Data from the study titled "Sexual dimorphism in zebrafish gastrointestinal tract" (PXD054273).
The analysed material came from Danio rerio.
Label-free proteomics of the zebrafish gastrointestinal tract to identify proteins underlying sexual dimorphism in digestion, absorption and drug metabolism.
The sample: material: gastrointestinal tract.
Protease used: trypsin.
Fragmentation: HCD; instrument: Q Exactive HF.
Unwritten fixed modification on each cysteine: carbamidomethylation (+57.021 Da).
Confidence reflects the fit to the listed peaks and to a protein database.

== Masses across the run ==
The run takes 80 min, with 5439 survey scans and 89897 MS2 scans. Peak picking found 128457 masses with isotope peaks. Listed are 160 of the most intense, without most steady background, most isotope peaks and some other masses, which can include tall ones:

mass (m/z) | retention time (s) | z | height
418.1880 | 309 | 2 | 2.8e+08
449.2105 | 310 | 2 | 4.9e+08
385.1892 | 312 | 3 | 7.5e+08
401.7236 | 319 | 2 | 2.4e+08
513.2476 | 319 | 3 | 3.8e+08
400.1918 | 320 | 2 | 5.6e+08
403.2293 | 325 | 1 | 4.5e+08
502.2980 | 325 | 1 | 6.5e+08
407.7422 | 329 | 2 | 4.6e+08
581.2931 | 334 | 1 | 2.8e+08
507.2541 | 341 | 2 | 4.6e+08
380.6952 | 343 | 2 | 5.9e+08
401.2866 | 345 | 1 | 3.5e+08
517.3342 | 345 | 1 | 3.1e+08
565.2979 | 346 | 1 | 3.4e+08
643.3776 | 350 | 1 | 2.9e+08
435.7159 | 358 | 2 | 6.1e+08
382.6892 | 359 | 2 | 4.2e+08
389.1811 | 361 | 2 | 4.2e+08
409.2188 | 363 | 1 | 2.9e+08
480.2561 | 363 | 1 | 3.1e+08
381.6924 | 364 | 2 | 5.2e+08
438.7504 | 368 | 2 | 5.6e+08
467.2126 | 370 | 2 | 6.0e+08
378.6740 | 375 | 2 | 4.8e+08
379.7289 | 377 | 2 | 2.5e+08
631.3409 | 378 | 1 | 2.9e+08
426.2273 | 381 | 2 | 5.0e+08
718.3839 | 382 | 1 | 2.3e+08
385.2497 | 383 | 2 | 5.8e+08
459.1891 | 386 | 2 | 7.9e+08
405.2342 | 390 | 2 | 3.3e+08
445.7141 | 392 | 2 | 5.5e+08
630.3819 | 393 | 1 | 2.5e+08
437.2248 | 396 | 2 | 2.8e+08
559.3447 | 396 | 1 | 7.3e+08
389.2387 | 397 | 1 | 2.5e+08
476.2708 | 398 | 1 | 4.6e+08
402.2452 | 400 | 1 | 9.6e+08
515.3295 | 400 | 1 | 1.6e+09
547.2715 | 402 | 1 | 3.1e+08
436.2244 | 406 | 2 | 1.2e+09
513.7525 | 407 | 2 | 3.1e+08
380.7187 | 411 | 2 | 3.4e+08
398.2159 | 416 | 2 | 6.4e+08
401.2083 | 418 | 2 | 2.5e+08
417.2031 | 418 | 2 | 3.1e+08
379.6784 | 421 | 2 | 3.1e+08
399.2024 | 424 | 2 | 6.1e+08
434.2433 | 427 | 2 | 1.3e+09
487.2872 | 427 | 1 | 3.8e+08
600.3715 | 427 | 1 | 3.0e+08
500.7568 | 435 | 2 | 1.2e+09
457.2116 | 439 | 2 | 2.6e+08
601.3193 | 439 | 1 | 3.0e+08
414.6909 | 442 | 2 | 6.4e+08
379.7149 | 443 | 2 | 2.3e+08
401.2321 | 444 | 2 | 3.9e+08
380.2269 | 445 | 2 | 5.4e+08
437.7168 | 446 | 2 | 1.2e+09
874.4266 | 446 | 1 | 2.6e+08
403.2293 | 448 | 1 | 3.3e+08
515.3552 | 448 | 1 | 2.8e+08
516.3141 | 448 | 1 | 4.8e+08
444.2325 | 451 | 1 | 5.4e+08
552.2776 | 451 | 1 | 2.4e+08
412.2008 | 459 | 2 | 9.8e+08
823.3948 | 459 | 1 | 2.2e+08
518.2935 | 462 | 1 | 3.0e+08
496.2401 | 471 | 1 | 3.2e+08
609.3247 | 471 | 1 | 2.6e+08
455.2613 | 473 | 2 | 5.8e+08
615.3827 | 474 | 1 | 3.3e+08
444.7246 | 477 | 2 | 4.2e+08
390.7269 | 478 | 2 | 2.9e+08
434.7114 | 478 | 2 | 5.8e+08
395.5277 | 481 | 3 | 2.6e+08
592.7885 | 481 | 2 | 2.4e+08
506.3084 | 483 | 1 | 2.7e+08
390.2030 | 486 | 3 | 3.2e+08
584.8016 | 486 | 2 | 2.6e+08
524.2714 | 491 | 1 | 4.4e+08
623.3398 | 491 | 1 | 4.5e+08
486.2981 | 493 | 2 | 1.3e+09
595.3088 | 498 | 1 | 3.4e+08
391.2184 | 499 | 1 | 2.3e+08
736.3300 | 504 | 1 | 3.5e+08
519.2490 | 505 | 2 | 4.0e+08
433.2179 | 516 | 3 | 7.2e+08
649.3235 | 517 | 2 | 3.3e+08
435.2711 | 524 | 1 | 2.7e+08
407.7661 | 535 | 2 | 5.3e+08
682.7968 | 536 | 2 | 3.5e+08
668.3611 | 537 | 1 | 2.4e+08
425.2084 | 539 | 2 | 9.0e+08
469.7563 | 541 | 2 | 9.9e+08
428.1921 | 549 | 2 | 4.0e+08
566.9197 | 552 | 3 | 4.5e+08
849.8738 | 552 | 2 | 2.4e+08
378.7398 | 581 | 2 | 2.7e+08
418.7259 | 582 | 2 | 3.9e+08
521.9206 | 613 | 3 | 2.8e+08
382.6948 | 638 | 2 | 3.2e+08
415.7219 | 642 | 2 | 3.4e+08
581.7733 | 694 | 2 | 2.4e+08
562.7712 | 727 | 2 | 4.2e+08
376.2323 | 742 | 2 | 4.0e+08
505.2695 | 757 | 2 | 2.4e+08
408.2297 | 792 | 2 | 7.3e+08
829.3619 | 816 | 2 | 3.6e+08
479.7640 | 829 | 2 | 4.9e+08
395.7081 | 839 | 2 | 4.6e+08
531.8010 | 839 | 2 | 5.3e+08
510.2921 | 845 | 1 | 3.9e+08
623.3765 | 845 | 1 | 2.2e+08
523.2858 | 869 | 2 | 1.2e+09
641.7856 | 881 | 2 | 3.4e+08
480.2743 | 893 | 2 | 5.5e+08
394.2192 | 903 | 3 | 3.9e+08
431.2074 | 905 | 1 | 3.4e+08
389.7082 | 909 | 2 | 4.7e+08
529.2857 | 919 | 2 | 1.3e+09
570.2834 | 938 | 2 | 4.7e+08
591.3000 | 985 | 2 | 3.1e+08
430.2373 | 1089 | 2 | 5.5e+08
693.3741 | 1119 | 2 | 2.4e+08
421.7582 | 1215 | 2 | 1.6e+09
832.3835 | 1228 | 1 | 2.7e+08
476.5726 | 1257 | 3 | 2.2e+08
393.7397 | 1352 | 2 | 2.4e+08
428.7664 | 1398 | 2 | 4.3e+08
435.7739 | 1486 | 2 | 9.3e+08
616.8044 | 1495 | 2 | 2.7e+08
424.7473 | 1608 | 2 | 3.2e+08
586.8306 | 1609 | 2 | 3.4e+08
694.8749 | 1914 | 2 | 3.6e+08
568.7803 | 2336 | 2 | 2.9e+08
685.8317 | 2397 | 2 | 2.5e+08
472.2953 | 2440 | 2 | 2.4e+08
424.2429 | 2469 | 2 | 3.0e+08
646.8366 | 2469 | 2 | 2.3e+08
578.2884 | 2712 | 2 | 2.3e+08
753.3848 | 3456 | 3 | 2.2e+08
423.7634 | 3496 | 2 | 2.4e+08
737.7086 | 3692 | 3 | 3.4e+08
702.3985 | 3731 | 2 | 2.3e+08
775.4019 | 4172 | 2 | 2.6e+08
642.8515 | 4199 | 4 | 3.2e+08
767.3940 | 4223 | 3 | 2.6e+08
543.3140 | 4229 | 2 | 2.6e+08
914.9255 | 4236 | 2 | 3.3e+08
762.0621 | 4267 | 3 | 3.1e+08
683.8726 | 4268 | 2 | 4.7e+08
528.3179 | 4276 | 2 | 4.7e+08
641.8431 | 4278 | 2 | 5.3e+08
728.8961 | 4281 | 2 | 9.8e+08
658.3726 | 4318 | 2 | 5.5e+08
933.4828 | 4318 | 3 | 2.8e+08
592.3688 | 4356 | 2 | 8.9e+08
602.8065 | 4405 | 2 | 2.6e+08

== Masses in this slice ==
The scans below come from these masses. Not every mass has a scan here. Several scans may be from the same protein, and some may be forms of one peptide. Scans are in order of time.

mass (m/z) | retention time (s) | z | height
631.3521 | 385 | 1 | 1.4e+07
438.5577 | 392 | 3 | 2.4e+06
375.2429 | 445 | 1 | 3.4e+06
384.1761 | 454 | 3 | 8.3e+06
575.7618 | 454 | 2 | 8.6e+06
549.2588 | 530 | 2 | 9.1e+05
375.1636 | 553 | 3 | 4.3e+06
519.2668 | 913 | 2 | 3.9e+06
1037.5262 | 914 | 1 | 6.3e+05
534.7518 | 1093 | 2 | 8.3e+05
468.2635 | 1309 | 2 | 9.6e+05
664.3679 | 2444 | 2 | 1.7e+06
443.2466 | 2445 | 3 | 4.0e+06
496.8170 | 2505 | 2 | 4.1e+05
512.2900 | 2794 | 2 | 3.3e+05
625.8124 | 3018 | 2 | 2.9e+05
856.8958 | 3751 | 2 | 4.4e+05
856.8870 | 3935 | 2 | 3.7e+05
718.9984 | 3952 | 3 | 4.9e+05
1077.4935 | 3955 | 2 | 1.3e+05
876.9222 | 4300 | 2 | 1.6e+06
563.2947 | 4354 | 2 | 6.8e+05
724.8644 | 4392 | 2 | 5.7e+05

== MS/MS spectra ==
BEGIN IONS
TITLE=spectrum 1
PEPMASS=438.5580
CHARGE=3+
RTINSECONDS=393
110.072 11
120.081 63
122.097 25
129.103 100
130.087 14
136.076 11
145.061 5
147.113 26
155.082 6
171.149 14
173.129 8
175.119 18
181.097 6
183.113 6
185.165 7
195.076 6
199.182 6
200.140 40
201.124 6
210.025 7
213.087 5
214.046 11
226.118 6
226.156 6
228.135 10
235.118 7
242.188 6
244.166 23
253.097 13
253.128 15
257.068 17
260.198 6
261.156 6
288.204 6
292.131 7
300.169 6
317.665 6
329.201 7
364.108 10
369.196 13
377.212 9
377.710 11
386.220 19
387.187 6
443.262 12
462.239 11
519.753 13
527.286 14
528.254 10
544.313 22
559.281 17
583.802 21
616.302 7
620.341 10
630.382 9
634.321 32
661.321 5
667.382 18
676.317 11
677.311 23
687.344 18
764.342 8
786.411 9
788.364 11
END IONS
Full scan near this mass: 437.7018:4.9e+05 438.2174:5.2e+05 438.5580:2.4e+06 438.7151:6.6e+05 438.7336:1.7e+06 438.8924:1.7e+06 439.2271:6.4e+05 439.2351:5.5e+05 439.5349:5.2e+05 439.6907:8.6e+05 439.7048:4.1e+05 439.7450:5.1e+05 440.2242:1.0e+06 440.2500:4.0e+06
Peaks accounted for: 147.113 is y1 +K; 244.166 is y2 +P; 559.281 is y5 +SNN; 687.344 is y6 +Q; 786.411 is y7 +V; 462.239 is y8++ +H; 519.753 is y9++ +D; 583.802 is y10++ +K; 528.254 is b4; 129.103 is y1-H2O; 130.087 is y1-NH3; 226.156 is y2-H2O; 369.196 is b6-H2O++; 110.072 is immonium H; 120.081 is immonium F
Best match: FKDHVQSNNPK (almost certain)
From: Pre-mRNA-processing factor 39 (prpf39, Q1JPZ7)

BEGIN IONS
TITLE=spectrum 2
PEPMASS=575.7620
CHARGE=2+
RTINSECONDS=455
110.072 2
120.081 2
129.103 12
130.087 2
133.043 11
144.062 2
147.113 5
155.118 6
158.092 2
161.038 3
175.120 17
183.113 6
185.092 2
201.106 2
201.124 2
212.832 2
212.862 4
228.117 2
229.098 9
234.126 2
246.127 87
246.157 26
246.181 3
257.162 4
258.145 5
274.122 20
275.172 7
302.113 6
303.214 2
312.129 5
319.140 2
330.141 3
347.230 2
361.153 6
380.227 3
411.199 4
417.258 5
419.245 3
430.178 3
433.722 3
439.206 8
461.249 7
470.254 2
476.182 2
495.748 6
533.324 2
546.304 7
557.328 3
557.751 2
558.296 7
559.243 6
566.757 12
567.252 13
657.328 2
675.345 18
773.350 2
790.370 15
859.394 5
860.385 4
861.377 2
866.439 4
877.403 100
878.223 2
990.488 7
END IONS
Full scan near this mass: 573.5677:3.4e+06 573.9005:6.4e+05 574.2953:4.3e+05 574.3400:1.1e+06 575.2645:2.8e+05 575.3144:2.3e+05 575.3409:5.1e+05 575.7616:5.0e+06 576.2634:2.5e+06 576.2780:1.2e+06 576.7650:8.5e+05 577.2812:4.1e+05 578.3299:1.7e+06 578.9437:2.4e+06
Peaks accounted for: 175.120 is y1 +R; 303.214 is y2 +K; 417.258 is y3 +N; 546.304 is y4 +E; 675.345 is y5 +E; 790.370 is y6 +D; 877.403 is y7 +S; 439.206 is y7++; 990.488 is y8 +L; 495.748 is y8++; 274.122 is b2 +CL; 361.153 is b3 +S; 476.182 is b4 +D; 158.092 is y1-NH3; 657.328 is y5-H2O; 773.350 is y6-NH3; 859.394 is y7-H2O; 860.385 is y7-NH3; 133.043 is a1; 246.127 is a2; 566.757 is prec-H2O++; 567.252 is prec-NH3++; 183.113 is internal-LS-H2O; 201.124 is internal-LS
Best match: CLSDEENKR (almost certain)
From: 6-pyruvoyl tetrahydrobiopterin synthase (pts, A5PKS5)

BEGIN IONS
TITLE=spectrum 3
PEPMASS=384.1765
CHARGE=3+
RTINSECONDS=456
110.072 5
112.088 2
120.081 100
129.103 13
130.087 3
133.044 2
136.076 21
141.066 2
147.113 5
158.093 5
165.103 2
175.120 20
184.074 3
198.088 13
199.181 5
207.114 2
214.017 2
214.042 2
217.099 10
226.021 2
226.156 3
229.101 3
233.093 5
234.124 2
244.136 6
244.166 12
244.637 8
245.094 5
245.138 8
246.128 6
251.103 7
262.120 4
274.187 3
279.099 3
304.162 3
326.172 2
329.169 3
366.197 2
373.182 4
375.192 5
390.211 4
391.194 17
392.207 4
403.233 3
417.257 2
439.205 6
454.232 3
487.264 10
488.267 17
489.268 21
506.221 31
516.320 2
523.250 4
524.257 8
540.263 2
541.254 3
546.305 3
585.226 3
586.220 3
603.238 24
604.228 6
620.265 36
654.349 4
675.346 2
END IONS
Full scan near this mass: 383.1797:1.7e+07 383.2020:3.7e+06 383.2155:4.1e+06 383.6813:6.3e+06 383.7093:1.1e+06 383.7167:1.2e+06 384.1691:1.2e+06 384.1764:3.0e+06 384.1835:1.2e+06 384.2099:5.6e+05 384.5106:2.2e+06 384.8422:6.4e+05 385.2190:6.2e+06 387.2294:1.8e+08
The same neutral mass as scan 2, at another charge and at about the same time. Recurring here: that scan's y1, y3, y4, y5 and y7++.
Peaks accounted for: 175.120 is y1 +R; 417.257 is y3 +NK; 546.305 is y4 +E; 675.346 is y5 +E; 439.205 is y7++ +SD; 158.093 is y1-NH3; 329.169 is y5-H2O++; 133.044 is a1; 246.128 is a2; 112.088 is immonium R-NH3
Best match: CLSDEENKR (highly likely)
From: 6-pyruvoyl tetrahydrobiopterin synthase (pts, A5PKS5)

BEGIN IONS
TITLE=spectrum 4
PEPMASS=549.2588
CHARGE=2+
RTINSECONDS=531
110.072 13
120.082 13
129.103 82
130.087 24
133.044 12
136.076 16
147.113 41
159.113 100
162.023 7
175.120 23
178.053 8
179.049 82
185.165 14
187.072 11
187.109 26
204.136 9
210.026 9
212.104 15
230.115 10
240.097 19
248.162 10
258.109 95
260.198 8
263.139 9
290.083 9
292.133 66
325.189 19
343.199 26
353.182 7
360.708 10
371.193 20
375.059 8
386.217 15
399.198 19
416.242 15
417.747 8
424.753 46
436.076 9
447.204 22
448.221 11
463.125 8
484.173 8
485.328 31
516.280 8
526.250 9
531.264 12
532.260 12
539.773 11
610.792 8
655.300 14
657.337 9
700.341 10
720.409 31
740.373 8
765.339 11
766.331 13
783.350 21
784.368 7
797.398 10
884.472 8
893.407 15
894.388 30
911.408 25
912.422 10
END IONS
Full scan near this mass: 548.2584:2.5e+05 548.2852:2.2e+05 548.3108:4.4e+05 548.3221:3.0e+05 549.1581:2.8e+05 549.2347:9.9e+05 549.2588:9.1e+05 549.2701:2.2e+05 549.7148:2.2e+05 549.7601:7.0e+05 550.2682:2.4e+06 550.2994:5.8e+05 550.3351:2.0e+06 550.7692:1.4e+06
Peaks accounted for: 147.113 is y1 +K; 248.162 is y2 +T; 526.250 is y4 +DY; 655.300 is y5 +E; 783.350 is y6 +Q; 911.408 is y7 +Q; 187.109 is b2 +SV; 129.103 is y1-H2O; 130.087 is y1-NH3; 765.339 is y6-H2O; 766.331 is y6-NH3; 893.407 is y7-H2O; 894.388 is y7-NH3; 447.204 is y7-H2O++; 159.113 is a2; 136.076 is immonium Y
Best match: SVQQEDYTK (almost certain)
From: Tetraspanin (cd82b, Q7T2E0)

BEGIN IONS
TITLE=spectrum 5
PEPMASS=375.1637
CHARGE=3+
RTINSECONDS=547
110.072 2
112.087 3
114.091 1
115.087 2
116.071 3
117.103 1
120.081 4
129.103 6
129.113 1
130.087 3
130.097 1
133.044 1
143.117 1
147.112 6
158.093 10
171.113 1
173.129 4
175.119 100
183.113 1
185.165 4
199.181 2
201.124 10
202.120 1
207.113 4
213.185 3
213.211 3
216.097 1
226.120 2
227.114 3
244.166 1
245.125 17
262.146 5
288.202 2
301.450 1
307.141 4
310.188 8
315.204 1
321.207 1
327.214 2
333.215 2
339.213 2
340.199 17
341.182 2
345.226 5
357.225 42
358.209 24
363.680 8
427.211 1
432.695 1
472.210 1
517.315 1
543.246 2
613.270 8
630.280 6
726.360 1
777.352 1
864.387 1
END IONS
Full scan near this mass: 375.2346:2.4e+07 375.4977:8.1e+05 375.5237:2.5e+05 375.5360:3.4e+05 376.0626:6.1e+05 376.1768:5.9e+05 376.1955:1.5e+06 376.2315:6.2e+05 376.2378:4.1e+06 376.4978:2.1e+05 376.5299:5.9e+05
Peaks accounted for: 175.119 is y1 +R; 472.210 is y3 +CH; 543.246 is y4 +A; 630.280 is y5 +S; 777.352 is y6 +F; 864.387 is y7 +S; 432.695 is y7++; 158.093 is y1-NH3; 110.072 is immonium H; 112.087 is immonium R-NH3; 120.081 is immonium F; 129.113 is immonium R; 133.044 is immonium C(cam)
Best match: VCSFSACHR (more likely than not)
From: 6-pyruvoyl tetrahydrobiopterin synthase (pts, A5PKS5), if the peptide is right

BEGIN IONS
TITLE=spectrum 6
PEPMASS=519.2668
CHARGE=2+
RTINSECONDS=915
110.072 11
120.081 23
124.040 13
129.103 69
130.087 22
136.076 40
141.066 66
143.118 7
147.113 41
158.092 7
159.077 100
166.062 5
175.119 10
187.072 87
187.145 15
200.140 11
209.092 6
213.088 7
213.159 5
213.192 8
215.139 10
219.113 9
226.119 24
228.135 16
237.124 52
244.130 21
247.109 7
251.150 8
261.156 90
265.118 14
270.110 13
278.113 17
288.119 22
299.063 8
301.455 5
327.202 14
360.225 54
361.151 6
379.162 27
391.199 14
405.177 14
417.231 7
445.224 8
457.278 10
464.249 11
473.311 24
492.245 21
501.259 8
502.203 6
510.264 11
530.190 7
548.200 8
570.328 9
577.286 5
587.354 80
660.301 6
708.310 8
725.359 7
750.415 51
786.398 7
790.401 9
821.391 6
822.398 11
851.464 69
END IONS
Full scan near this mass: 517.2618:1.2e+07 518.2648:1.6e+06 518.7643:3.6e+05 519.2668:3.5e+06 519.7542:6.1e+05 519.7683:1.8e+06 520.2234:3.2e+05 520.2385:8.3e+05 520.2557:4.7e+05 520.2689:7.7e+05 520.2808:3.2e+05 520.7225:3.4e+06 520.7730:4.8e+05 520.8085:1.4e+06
Peaks accounted for: 147.113 is y1 +K; 261.156 is y2 +N; 360.225 is y3 +V; 473.311 is y4 +I; 587.354 is y5 +N; 750.415 is y6 +Y; 851.464 is y7 +T; 187.072 is b2 +GE; 288.119 is b3 +T; 129.103 is y1-H2O; 130.087 is y1-NH3; 244.130 is y2-NH3; 570.328 is y5-NH3; 417.231 is y7-H2O++; 270.110 is b3-H2O; 548.200 is b5-NH3; 660.301 is b6-H2O; 159.077 is a2; 510.264 is prec-H2O++; 200.140 is internal-NI-CO; 213.159 is internal-IV; 228.135 is internal-NI; 237.124 is internal-TY-CO; 247.109 is internal-TY-H2O; 265.118 is internal-TY; 278.113 is internal-YN; 327.202 is internal-NIV; 361.151 is internal-TYN-H2O; 379.162 is internal-TYN; 391.199 is internal-YNI; 492.245 is internal-TYNI; 136.076 is immonium Y
Best match: GETYNIVNK (almost certain)
From: Tetraspanin (cd82b, Q7T2E0)

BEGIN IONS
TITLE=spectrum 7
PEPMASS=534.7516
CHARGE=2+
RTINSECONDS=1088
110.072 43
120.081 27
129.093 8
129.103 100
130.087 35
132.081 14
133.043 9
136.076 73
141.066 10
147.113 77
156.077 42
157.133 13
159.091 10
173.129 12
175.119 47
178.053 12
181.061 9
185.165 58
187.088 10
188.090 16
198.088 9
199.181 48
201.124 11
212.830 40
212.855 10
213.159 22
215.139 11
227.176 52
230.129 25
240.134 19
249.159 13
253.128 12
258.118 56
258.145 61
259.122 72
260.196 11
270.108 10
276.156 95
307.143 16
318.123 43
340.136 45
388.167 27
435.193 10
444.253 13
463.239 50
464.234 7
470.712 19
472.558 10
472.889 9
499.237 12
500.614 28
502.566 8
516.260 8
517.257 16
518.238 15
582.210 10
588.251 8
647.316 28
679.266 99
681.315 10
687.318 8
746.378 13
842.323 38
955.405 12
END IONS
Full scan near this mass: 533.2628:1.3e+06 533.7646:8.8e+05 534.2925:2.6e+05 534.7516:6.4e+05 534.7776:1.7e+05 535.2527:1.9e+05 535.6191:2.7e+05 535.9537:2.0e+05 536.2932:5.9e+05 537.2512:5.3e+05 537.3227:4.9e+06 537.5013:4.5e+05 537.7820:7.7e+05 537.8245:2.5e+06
Peaks accounted for: 175.119 is y1 +R; 582.210 is y4 +CSC; 679.266 is y5 +P; 340.136 is y5++; 842.323 is y6 +Y; 955.405 is y7 +L; 227.176 is b2 +IL; 647.316 is b5 +YPC; 318.123 is y2-NH3; 199.181 is a2; 133.043 is immonium C(cam); 136.076 is immonium Y
Best match: ILYPCSCR (almost certain)
From: Tetraspanin (cd82b, Q7T2E0)

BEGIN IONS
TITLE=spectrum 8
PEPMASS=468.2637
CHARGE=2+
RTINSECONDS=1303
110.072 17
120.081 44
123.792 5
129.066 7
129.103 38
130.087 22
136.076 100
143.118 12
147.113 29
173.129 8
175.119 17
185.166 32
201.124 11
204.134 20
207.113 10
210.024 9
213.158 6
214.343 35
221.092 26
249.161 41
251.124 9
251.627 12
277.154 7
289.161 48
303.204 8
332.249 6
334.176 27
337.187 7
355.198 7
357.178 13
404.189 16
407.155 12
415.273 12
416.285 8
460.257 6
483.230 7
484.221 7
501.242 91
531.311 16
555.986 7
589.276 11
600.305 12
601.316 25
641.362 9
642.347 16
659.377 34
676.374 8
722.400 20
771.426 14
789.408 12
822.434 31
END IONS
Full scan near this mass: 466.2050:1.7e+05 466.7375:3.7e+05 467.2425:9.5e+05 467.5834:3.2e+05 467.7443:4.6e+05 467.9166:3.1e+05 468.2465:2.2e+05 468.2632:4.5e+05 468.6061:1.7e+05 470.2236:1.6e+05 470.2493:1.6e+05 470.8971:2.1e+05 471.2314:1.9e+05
Peaks accounted for: 147.113 is y1 +K; 204.134 is y2 +G; 303.204 is y3 +V; 416.285 is y4 +L; 531.311 is y5 +D; 659.377 is y6 +Q; 822.434 is y7 +Y; 277.154 is b2 +IY; 789.408 is b7; 129.103 is y1-H2O; 130.087 is y1-NH3; 641.362 is y6-H2O; 642.347 is y6-NH3; 249.161 is a2; 357.178 is internal-QDL; 407.155 is internal-YQD; 136.076 is immonium Y
Best match: IYQDLVGK (almost certain)
From: Transformation/transcription domain-associated protein (trrap, A0A0R4ITC5)

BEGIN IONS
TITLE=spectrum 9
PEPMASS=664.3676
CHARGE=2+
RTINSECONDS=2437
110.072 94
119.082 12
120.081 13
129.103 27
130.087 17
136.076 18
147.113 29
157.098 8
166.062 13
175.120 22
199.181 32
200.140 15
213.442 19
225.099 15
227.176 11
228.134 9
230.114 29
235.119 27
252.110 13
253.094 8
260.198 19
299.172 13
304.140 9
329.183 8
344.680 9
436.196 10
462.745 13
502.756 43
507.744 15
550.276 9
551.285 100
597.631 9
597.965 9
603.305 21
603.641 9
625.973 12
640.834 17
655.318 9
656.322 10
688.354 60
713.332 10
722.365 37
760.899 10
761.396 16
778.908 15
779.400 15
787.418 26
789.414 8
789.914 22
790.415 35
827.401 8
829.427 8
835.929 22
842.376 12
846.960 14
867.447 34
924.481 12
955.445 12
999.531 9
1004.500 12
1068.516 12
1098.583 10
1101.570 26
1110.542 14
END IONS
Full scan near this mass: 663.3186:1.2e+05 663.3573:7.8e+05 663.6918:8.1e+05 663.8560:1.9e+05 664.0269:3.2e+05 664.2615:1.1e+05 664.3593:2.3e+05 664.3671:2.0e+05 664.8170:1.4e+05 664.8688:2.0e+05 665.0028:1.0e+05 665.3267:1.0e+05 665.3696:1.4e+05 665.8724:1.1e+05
Peaks accounted for: 147.113 is y1 +K; 260.198 is y2 +I; 867.447 is y7; 1004.500 is y8 +H; 502.756 is y8++; 1101.570 is y9 +P; 551.285 is y9++; 227.176 is b2 +LL; 129.103 is y1-H2O; 130.087 is y1-NH3; 199.181 is a2; 110.072 is immonium H; 136.076 is immonium Y
Best match: LLPHDSLYEIK (almost certain)
From: 6-pyruvoyl tetrahydrobiopterin synthase (pts, A5PKS5)

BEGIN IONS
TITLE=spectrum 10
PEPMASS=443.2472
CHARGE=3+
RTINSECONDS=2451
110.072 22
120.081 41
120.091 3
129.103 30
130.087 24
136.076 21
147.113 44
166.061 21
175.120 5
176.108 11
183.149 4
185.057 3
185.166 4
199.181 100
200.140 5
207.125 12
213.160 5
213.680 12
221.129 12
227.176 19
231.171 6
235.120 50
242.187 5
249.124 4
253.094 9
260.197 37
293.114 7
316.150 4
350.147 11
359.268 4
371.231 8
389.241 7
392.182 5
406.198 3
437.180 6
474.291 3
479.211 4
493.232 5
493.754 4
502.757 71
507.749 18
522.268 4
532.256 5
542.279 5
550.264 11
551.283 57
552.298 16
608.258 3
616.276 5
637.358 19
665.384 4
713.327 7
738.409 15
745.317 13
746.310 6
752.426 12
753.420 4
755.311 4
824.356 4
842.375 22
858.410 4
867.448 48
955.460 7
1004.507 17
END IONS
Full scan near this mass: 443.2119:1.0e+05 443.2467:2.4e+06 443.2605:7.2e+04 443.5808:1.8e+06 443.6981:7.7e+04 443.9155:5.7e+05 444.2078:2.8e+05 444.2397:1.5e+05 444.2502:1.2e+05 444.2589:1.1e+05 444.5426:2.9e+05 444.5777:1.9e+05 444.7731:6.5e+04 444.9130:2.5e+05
The same neutral mass as scan 9, at another charge and at about the same time. The peaks in common include scan 9's b2, y1, y2, y7, y8, y8++ and y9++.
Peaks accounted for: 147.113 is y1 +K; 260.197 is y2 +I; 389.241 is y3 +E; 552.298 is y4 +Y; 665.384 is y5 +L; 752.426 is y6 +S; 867.448 is y7 +D; 1004.507 is y8 +H; 502.757 is y8++; 551.283 is y9++ +P; 227.176 is b2 +LL; 129.103 is y1-H2O; 130.087 is y1-NH3; 242.187 is y2-H2O; 371.231 is y3-H2O; 493.754 is y8-H2O++; 542.279 is y9-H2O++; 199.181 is a2; 207.125 is internal-PH-CO; 235.120 is internal-PH; 253.094 is internal-HD; 293.114 is internal-YE; 316.150 is internal-DSL; 350.147 is internal-PHD; 406.198 is internal-LYE; 437.180 is internal-PHDS; 479.211 is internal-DSLY; 493.232 is internal-SLYE; 550.264 is internal-PHDSL; 713.327 is internal-PHDSLY; 110.072 is immonium H; 136.076 is immonium Y
Best match: LLPHDSLYEIK (almost certain)
From: 6-pyruvoyl tetrahydrobiopterin synthase (pts, A5PKS5)

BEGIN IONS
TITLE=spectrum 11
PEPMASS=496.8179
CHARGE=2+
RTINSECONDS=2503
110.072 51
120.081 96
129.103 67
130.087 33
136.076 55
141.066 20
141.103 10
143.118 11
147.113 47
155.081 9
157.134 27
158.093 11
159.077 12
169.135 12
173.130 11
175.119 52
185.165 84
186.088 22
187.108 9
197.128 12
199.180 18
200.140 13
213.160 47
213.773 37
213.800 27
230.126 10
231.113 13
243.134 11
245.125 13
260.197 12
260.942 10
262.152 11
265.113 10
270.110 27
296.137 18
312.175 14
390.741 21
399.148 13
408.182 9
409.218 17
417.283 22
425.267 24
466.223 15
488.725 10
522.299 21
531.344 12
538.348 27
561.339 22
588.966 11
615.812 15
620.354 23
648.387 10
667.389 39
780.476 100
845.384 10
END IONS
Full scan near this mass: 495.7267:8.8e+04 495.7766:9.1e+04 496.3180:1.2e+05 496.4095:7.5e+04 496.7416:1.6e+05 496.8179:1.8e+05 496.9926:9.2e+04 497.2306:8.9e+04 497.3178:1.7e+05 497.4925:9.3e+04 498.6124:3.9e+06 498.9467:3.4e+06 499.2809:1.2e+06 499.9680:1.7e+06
Peaks accounted for: 175.119 is y1 +R; 312.175 is y2 +H; 425.267 is y3 +I; 538.348 is y4 +I; 667.389 is y5 +E; 780.476 is y6 +L; 390.741 is y6++; 213.160 is b2 +LV; 158.093 is y1-NH3; 185.165 is a2; 110.072 is immonium H
Best match: LVLEIIHR (highly likely)
From: Transformation/transcription domain-associated protein (trrap, A0A0R4ITC5)

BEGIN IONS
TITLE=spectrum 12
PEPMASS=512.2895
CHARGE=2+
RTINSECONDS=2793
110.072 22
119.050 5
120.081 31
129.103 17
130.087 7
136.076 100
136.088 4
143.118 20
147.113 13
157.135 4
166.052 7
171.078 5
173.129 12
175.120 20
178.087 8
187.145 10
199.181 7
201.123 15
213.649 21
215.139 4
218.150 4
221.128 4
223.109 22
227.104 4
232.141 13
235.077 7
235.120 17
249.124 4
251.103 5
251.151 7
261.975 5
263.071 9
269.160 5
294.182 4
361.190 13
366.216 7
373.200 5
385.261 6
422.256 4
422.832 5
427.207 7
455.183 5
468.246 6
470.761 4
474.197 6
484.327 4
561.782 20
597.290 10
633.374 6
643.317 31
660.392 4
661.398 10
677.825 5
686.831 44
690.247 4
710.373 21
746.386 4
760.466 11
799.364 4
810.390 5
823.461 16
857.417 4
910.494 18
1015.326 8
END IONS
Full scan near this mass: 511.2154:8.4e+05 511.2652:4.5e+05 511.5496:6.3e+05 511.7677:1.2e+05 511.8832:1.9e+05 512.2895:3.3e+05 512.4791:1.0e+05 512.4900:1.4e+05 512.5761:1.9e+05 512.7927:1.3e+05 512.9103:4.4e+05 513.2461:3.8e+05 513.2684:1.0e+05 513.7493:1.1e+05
Peaks accounted for: 147.113 is y1 +K; 294.182 is y2 +F; 468.246 is y4 +SS; 597.290 is y5 +E; 710.373 is y6 +I; 823.461 is y7 +I; 910.494 is y8 +S; 201.123 is b2 +IS; 129.103 is y1-H2O; 130.087 is y1-NH3; 173.129 is a2; 120.081 is immonium F
Best match: ISIIESSFK (almost certain)
From: WD repeat-containing protein 75 (wdr75, Q7ZVR1)

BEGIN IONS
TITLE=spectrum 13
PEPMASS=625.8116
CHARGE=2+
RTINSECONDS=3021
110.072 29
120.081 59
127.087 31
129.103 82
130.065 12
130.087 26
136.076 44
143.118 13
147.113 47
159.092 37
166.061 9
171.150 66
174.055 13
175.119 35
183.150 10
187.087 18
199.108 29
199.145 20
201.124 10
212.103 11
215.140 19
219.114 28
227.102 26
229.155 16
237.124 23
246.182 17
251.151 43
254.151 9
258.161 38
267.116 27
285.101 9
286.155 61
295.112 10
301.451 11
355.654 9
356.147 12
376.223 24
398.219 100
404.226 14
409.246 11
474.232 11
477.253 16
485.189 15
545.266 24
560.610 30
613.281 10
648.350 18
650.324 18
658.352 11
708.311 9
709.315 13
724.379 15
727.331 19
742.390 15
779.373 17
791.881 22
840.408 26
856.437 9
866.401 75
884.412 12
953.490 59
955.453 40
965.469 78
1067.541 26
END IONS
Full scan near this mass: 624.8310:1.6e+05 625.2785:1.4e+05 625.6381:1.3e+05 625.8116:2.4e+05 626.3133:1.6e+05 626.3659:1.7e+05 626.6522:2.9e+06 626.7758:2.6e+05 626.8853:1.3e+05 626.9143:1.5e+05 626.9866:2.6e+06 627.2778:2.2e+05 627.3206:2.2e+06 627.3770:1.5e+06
Peaks accounted for: 175.119 is y1 +R; 650.324 is y5; 779.373 is y6 +E; 866.401 is y7 +S; 965.469 is y8 +V; 286.155 is b2 +VW; 474.232 is y8-H2O++; 258.161 is a2; 120.081 is immonium F; 159.092 is immonium W
Best match: VWVSEAFQER (almost certain)
From: Transformation/transcription domain-associated protein (trrap, A0A0R4ITC5)

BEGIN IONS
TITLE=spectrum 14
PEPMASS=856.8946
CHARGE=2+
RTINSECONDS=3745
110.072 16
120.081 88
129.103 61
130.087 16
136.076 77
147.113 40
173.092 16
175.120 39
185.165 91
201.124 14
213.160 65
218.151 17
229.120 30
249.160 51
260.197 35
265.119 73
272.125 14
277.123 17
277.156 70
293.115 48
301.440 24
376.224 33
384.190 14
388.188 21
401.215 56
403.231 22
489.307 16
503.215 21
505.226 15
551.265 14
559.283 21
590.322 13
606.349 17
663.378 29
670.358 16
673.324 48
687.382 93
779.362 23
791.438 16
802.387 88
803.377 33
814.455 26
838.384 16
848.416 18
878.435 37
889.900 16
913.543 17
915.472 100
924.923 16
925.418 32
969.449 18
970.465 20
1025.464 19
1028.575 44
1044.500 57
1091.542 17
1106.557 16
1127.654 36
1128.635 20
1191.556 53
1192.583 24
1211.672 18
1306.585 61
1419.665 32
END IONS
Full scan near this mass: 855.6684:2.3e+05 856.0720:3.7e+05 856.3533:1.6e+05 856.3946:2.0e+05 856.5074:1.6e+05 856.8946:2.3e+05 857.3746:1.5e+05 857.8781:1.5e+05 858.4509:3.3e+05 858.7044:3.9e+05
Peaks accounted for: 175.120 is y1 +R; 401.215 is y3 +PE; 559.283 is y5 +GT; 673.324 is y6 +N; 1044.500 is y9 +ELE; 1191.556 is y10 +F; 1306.585 is y11 +D; 1419.665 is y12 +L; 293.115 is b2 +EY; 384.190 is y3-NH3; 388.188 is b3-H2O; 503.215 is b4-H2O; 265.119 is a2; 505.226 is internal-LDFE; 120.081 is immonium F; 136.076 is immonium Y
Best match: EYLDFELENGTPER via the M+1 peak (almost certain)
From: Pre-mRNA-processing factor 39 (prpf39, Q1JPZ7)

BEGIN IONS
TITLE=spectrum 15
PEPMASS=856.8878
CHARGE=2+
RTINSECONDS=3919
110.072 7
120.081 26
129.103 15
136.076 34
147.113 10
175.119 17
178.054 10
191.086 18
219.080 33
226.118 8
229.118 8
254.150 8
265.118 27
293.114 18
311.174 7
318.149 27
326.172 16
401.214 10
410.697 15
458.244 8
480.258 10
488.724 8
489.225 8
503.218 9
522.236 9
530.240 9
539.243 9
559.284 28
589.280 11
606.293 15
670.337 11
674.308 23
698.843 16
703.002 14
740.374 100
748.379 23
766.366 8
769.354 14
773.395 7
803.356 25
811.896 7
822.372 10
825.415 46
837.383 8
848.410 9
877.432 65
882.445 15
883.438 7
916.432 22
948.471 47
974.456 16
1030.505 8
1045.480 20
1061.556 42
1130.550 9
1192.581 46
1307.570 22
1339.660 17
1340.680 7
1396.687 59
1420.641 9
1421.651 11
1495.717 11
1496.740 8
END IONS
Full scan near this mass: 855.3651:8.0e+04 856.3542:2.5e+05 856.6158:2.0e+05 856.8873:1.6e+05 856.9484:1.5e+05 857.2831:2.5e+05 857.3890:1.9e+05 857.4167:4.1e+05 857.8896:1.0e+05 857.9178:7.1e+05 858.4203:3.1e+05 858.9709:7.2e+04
Peaks accounted for: 175.119 is y1 +R; 401.214 is y3 +PE; 559.284 is y5 +GT; 674.308 is y6 +N(+0.98); 803.356 is y7 +E; 916.432 is y8 +L; 1045.480 is y9 +E; 1307.570 is y11 +DF; 1420.641 is y12 +L; 293.114 is b2 +EY; 503.218 is b4-H2O; 265.118 is a2; 120.081 is immonium F; 136.076 is immonium Y; 1421.651 is y12 isotope
Best match: EYLDFELEN(+0.98)GTPER (almost certain)
From: Pre-mRNA-processing factor 39 (prpf39, Q1JPZ7)

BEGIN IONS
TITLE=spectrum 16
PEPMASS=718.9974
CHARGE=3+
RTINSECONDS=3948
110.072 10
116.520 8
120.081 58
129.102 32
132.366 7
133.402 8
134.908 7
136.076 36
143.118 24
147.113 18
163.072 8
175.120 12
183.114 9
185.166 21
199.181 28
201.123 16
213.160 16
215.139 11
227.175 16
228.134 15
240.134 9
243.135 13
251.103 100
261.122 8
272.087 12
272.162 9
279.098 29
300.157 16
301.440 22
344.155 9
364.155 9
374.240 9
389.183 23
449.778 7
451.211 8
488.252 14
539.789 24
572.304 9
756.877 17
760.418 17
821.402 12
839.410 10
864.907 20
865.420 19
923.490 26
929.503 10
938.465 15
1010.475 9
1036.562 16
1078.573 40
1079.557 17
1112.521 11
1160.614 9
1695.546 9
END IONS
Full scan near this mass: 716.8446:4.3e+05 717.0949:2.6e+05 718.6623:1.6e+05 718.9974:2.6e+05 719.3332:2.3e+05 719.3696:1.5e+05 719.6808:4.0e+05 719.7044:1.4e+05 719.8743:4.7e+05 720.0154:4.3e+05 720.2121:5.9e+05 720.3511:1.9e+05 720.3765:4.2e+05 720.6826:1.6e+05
Peaks accounted for: 147.113 is y1 +K; 374.240 is y3 +VQ; 1078.573 is y9; 539.789 is y9++; 756.877 is y13++; 821.402 is y14++ +E; 864.907 is y15++ +S; 938.465 is y16++ +F; 279.098 is b2 +DY; 129.102 is y1-H2O; 300.157 is y5-H2O++; 251.103 is a2; 228.134 is internal-NL; 110.072 is immonium H; 120.081 is immonium F; 136.076 is immonium Y
Best match: DYFSEFTGEPHNLQDVQK via the M+1 peak (highly likely)
From: Gna13a protein (gna13a, Q4VBH5)

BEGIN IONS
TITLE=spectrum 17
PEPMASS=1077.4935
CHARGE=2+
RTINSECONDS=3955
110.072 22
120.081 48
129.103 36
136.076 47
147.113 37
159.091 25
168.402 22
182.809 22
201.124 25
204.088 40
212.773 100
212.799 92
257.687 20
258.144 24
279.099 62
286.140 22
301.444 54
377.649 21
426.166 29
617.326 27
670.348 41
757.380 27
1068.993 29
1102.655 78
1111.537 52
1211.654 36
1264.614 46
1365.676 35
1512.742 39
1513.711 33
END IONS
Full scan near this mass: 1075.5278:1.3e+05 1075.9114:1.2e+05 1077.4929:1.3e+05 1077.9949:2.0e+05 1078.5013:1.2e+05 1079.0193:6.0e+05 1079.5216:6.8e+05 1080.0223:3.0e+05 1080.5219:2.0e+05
Peaks accounted for: 147.113 is y1 +K; 617.326 is y5; 1365.676 is y12; 1512.742 is y13 +F; 279.099 is b2 +DY; 426.166 is b3 +F; 129.103 is y1-H2O; 258.144 is y2-NH3; 110.072 is immonium H; 120.081 is immonium F; 136.076 is immonium Y
Best match: DYFSEFTGEPHNLQDVQK (highly likely)
From: Gna13a protein (gna13a, Q4VBH5)

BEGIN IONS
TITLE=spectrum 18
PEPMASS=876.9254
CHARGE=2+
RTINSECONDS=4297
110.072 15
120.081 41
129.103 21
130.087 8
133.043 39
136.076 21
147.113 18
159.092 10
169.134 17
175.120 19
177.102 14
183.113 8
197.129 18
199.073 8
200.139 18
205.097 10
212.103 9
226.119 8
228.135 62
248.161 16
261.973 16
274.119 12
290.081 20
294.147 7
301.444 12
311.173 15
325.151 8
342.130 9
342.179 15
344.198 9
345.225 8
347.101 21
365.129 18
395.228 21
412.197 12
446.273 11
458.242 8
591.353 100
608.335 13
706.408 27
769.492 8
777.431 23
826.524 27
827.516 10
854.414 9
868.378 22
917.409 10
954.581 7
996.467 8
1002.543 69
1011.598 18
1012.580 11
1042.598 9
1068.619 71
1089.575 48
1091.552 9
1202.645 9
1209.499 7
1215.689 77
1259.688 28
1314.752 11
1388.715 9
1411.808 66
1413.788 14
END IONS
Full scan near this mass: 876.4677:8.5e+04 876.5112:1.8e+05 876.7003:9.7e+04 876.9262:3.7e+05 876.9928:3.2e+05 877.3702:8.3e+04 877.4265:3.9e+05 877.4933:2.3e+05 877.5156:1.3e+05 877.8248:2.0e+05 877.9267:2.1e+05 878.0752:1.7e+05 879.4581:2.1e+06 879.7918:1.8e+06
Peaks accounted for: 147.113 is y1 +K; 248.161 is y2 +T; 395.228 is y3 +F; 591.353 is y5 +PV; 777.431 is y6 +W; 1002.543 is y8 +PQ; 1089.575 is y9 +S; 1259.688 is y11 +GL; 1388.715 is y12 +E; 205.097 is b2 +GF; 365.129 is b3 +C; 129.103 is y1-H2O; 130.087 is y1-NH3; 177.102 is a2; 344.198 is internal-PVF; 347.101 is internal-CEG; 412.197 is internal-PQW; 120.081 is immonium F; 133.043 is immonium C(cam); 159.092 is immonium W
Best match: GFCEGLSPQWPVFTK (almost certain)
From: Tetraspanin (cd82b, Q7T2E0)
Probable second peptide in the scan: NLNPVFGGQGPLLTGLR [z=2] - 175.120 is y1; 228.135 is b2; 342.179 is b3; 345.225 is y3; 446.273 is y4; 769.492 is y7; 954.581 is y9; 1011.598 is y10; 1068.619 is y11; 1215.689 is y12; 1314.752 is y13; 1411.808 is y14

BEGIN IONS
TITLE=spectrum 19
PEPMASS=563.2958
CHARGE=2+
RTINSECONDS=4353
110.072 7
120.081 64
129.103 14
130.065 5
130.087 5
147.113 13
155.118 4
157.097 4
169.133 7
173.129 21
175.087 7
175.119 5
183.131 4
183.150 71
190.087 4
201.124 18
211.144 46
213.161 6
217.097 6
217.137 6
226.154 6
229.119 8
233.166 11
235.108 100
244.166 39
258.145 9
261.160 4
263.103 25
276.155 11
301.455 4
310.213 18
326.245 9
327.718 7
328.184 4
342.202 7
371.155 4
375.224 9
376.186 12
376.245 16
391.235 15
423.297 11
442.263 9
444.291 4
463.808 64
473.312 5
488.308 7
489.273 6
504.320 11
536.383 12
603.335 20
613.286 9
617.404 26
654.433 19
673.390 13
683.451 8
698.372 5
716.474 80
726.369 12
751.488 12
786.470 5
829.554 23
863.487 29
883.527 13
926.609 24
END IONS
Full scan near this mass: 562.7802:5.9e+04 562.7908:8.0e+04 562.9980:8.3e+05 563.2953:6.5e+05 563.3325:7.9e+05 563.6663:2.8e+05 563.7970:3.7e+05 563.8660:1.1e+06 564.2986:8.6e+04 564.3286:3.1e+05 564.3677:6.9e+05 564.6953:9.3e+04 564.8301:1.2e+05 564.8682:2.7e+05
Peaks accounted for: 147.113 is y1 +K; 276.155 is y2 +E; 375.224 is y3 +V; 488.308 is y4 +L; 603.335 is y5 +D; 863.487 is y7 +FI; 263.103 is b2 +DF; 129.103 is y1-H2O; 130.087 is y1-NH3; 258.145 is y2-H2O; 235.108 is a2; 342.202 is internal-IDL; 376.186 is internal-FID; 489.273 is internal-FIDL; 120.081 is immonium F
Best match: DFFIDLVEK (almost certain)
From: Fibroblast growth factor (Acidic) intracellular binding protein (fibpa, Q7T2B7)

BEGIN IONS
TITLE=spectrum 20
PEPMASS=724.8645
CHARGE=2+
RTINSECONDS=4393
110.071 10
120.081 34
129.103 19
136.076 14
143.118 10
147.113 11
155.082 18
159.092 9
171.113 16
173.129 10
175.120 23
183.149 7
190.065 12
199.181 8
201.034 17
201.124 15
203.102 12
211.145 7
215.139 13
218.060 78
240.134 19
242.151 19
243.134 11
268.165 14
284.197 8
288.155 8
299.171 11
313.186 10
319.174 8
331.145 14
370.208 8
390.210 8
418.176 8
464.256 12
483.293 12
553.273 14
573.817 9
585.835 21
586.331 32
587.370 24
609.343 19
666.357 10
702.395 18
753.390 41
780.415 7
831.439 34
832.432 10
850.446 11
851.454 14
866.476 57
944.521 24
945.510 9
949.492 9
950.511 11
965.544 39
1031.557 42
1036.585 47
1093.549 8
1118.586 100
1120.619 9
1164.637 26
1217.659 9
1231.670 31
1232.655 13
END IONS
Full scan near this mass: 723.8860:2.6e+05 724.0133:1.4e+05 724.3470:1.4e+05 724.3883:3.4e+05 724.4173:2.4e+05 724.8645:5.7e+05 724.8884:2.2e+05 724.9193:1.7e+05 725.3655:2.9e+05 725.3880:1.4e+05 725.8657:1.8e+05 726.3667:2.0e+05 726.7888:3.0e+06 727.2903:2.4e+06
Peaks accounted for: 175.120 is y1 +R; 587.370 is y4 +WIL; 702.395 is y5 +D; 831.439 is y6 +E; 944.521 is y7 +L; 1031.557 is y8 +S; 1118.586 is y9 +S; 1231.670 is y10 +I; 218.060 is b2 +GC; 331.145 is b3 +I; 418.176 is b4 +S; 464.256 is y7-NH3++; 190.065 is a2; 288.155 is internal-ISS; 159.092 is immonium W
Best match: GCISSLEDWILR (almost certain)
From: Tetraspanin (cd82b, Q7T2E0)

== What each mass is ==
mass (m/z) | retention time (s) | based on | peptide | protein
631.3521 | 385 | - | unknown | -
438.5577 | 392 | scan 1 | FKDHVQSNNPK | prpf39
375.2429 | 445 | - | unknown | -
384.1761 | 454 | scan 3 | CLSDEENKR | pts
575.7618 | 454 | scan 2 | CLSDEENKR | pts
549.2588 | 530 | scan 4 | SVQQEDYTK | cd82b
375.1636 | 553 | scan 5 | VCSFSACHR (uncertain) | pts, if the peptide is right
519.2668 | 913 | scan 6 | GETYNIVNK | cd82b
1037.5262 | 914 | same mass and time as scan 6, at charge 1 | GETYNIVNK | cd82b
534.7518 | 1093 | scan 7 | ILYPCSCR | cd82b
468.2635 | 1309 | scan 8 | IYQDLVGK | trrap
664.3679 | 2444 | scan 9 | LLPHDSLYEIK | pts
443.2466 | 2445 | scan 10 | LLPHDSLYEIK | pts
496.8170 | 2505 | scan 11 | LVLEIIHR | trrap
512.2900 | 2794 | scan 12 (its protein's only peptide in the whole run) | ISIIESSFK | wdr75 (rests on one peptide)
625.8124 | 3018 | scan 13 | VWVSEAFQER | trrap
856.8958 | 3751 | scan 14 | EYLDFELENGTPER via the M+1 peak | prpf39
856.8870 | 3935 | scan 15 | EYLDFELEN(+0.98)GTPER | prpf39
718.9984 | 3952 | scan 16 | DYFSEFTGEPHNLQDVQK via the M+1 peak | gna13a
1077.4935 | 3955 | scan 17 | DYFSEFTGEPHNLQDVQK | gna13a
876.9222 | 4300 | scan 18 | GFCEGLSPQWPVFTK | cd82b
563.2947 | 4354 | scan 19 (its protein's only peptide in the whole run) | DFFIDLVEK | fibpa (rests on one peptide)
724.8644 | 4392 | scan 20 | GCISSLEDWILR | cd82b

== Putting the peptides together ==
- Scans 1, 14 and 15: 2 peptides of Pre-mRNA-processing factor 39 (prpf39, Q1JPZ7). These scans cover residues 318-328 and 433-446 of its 752 residues.
- Scans 2, 3, 9 and 10: 2 peptides of 6-pyruvoyl tetrahydrobiopterin synthase (pts, A5PKS5). These scans cover residues 24-32 and 115-125 of its 139 residues. Scan 5 may belong here too.
- Scans 4, 6, 7, 18 and 20: 5 peptides of Tetraspanin (cd82b, Q7T2E0). These scans cover residues 115-123, 169-176, 189-215 and 244-252 of its 256 residues.
- Scans 8, 11 and 13: 3 peptides of Transformation/transcription domain-associated protein (trrap, A0A0R4ITC5). These scans cover residues 92-99, 297-304 and 1648-1657 of its 3841 residues.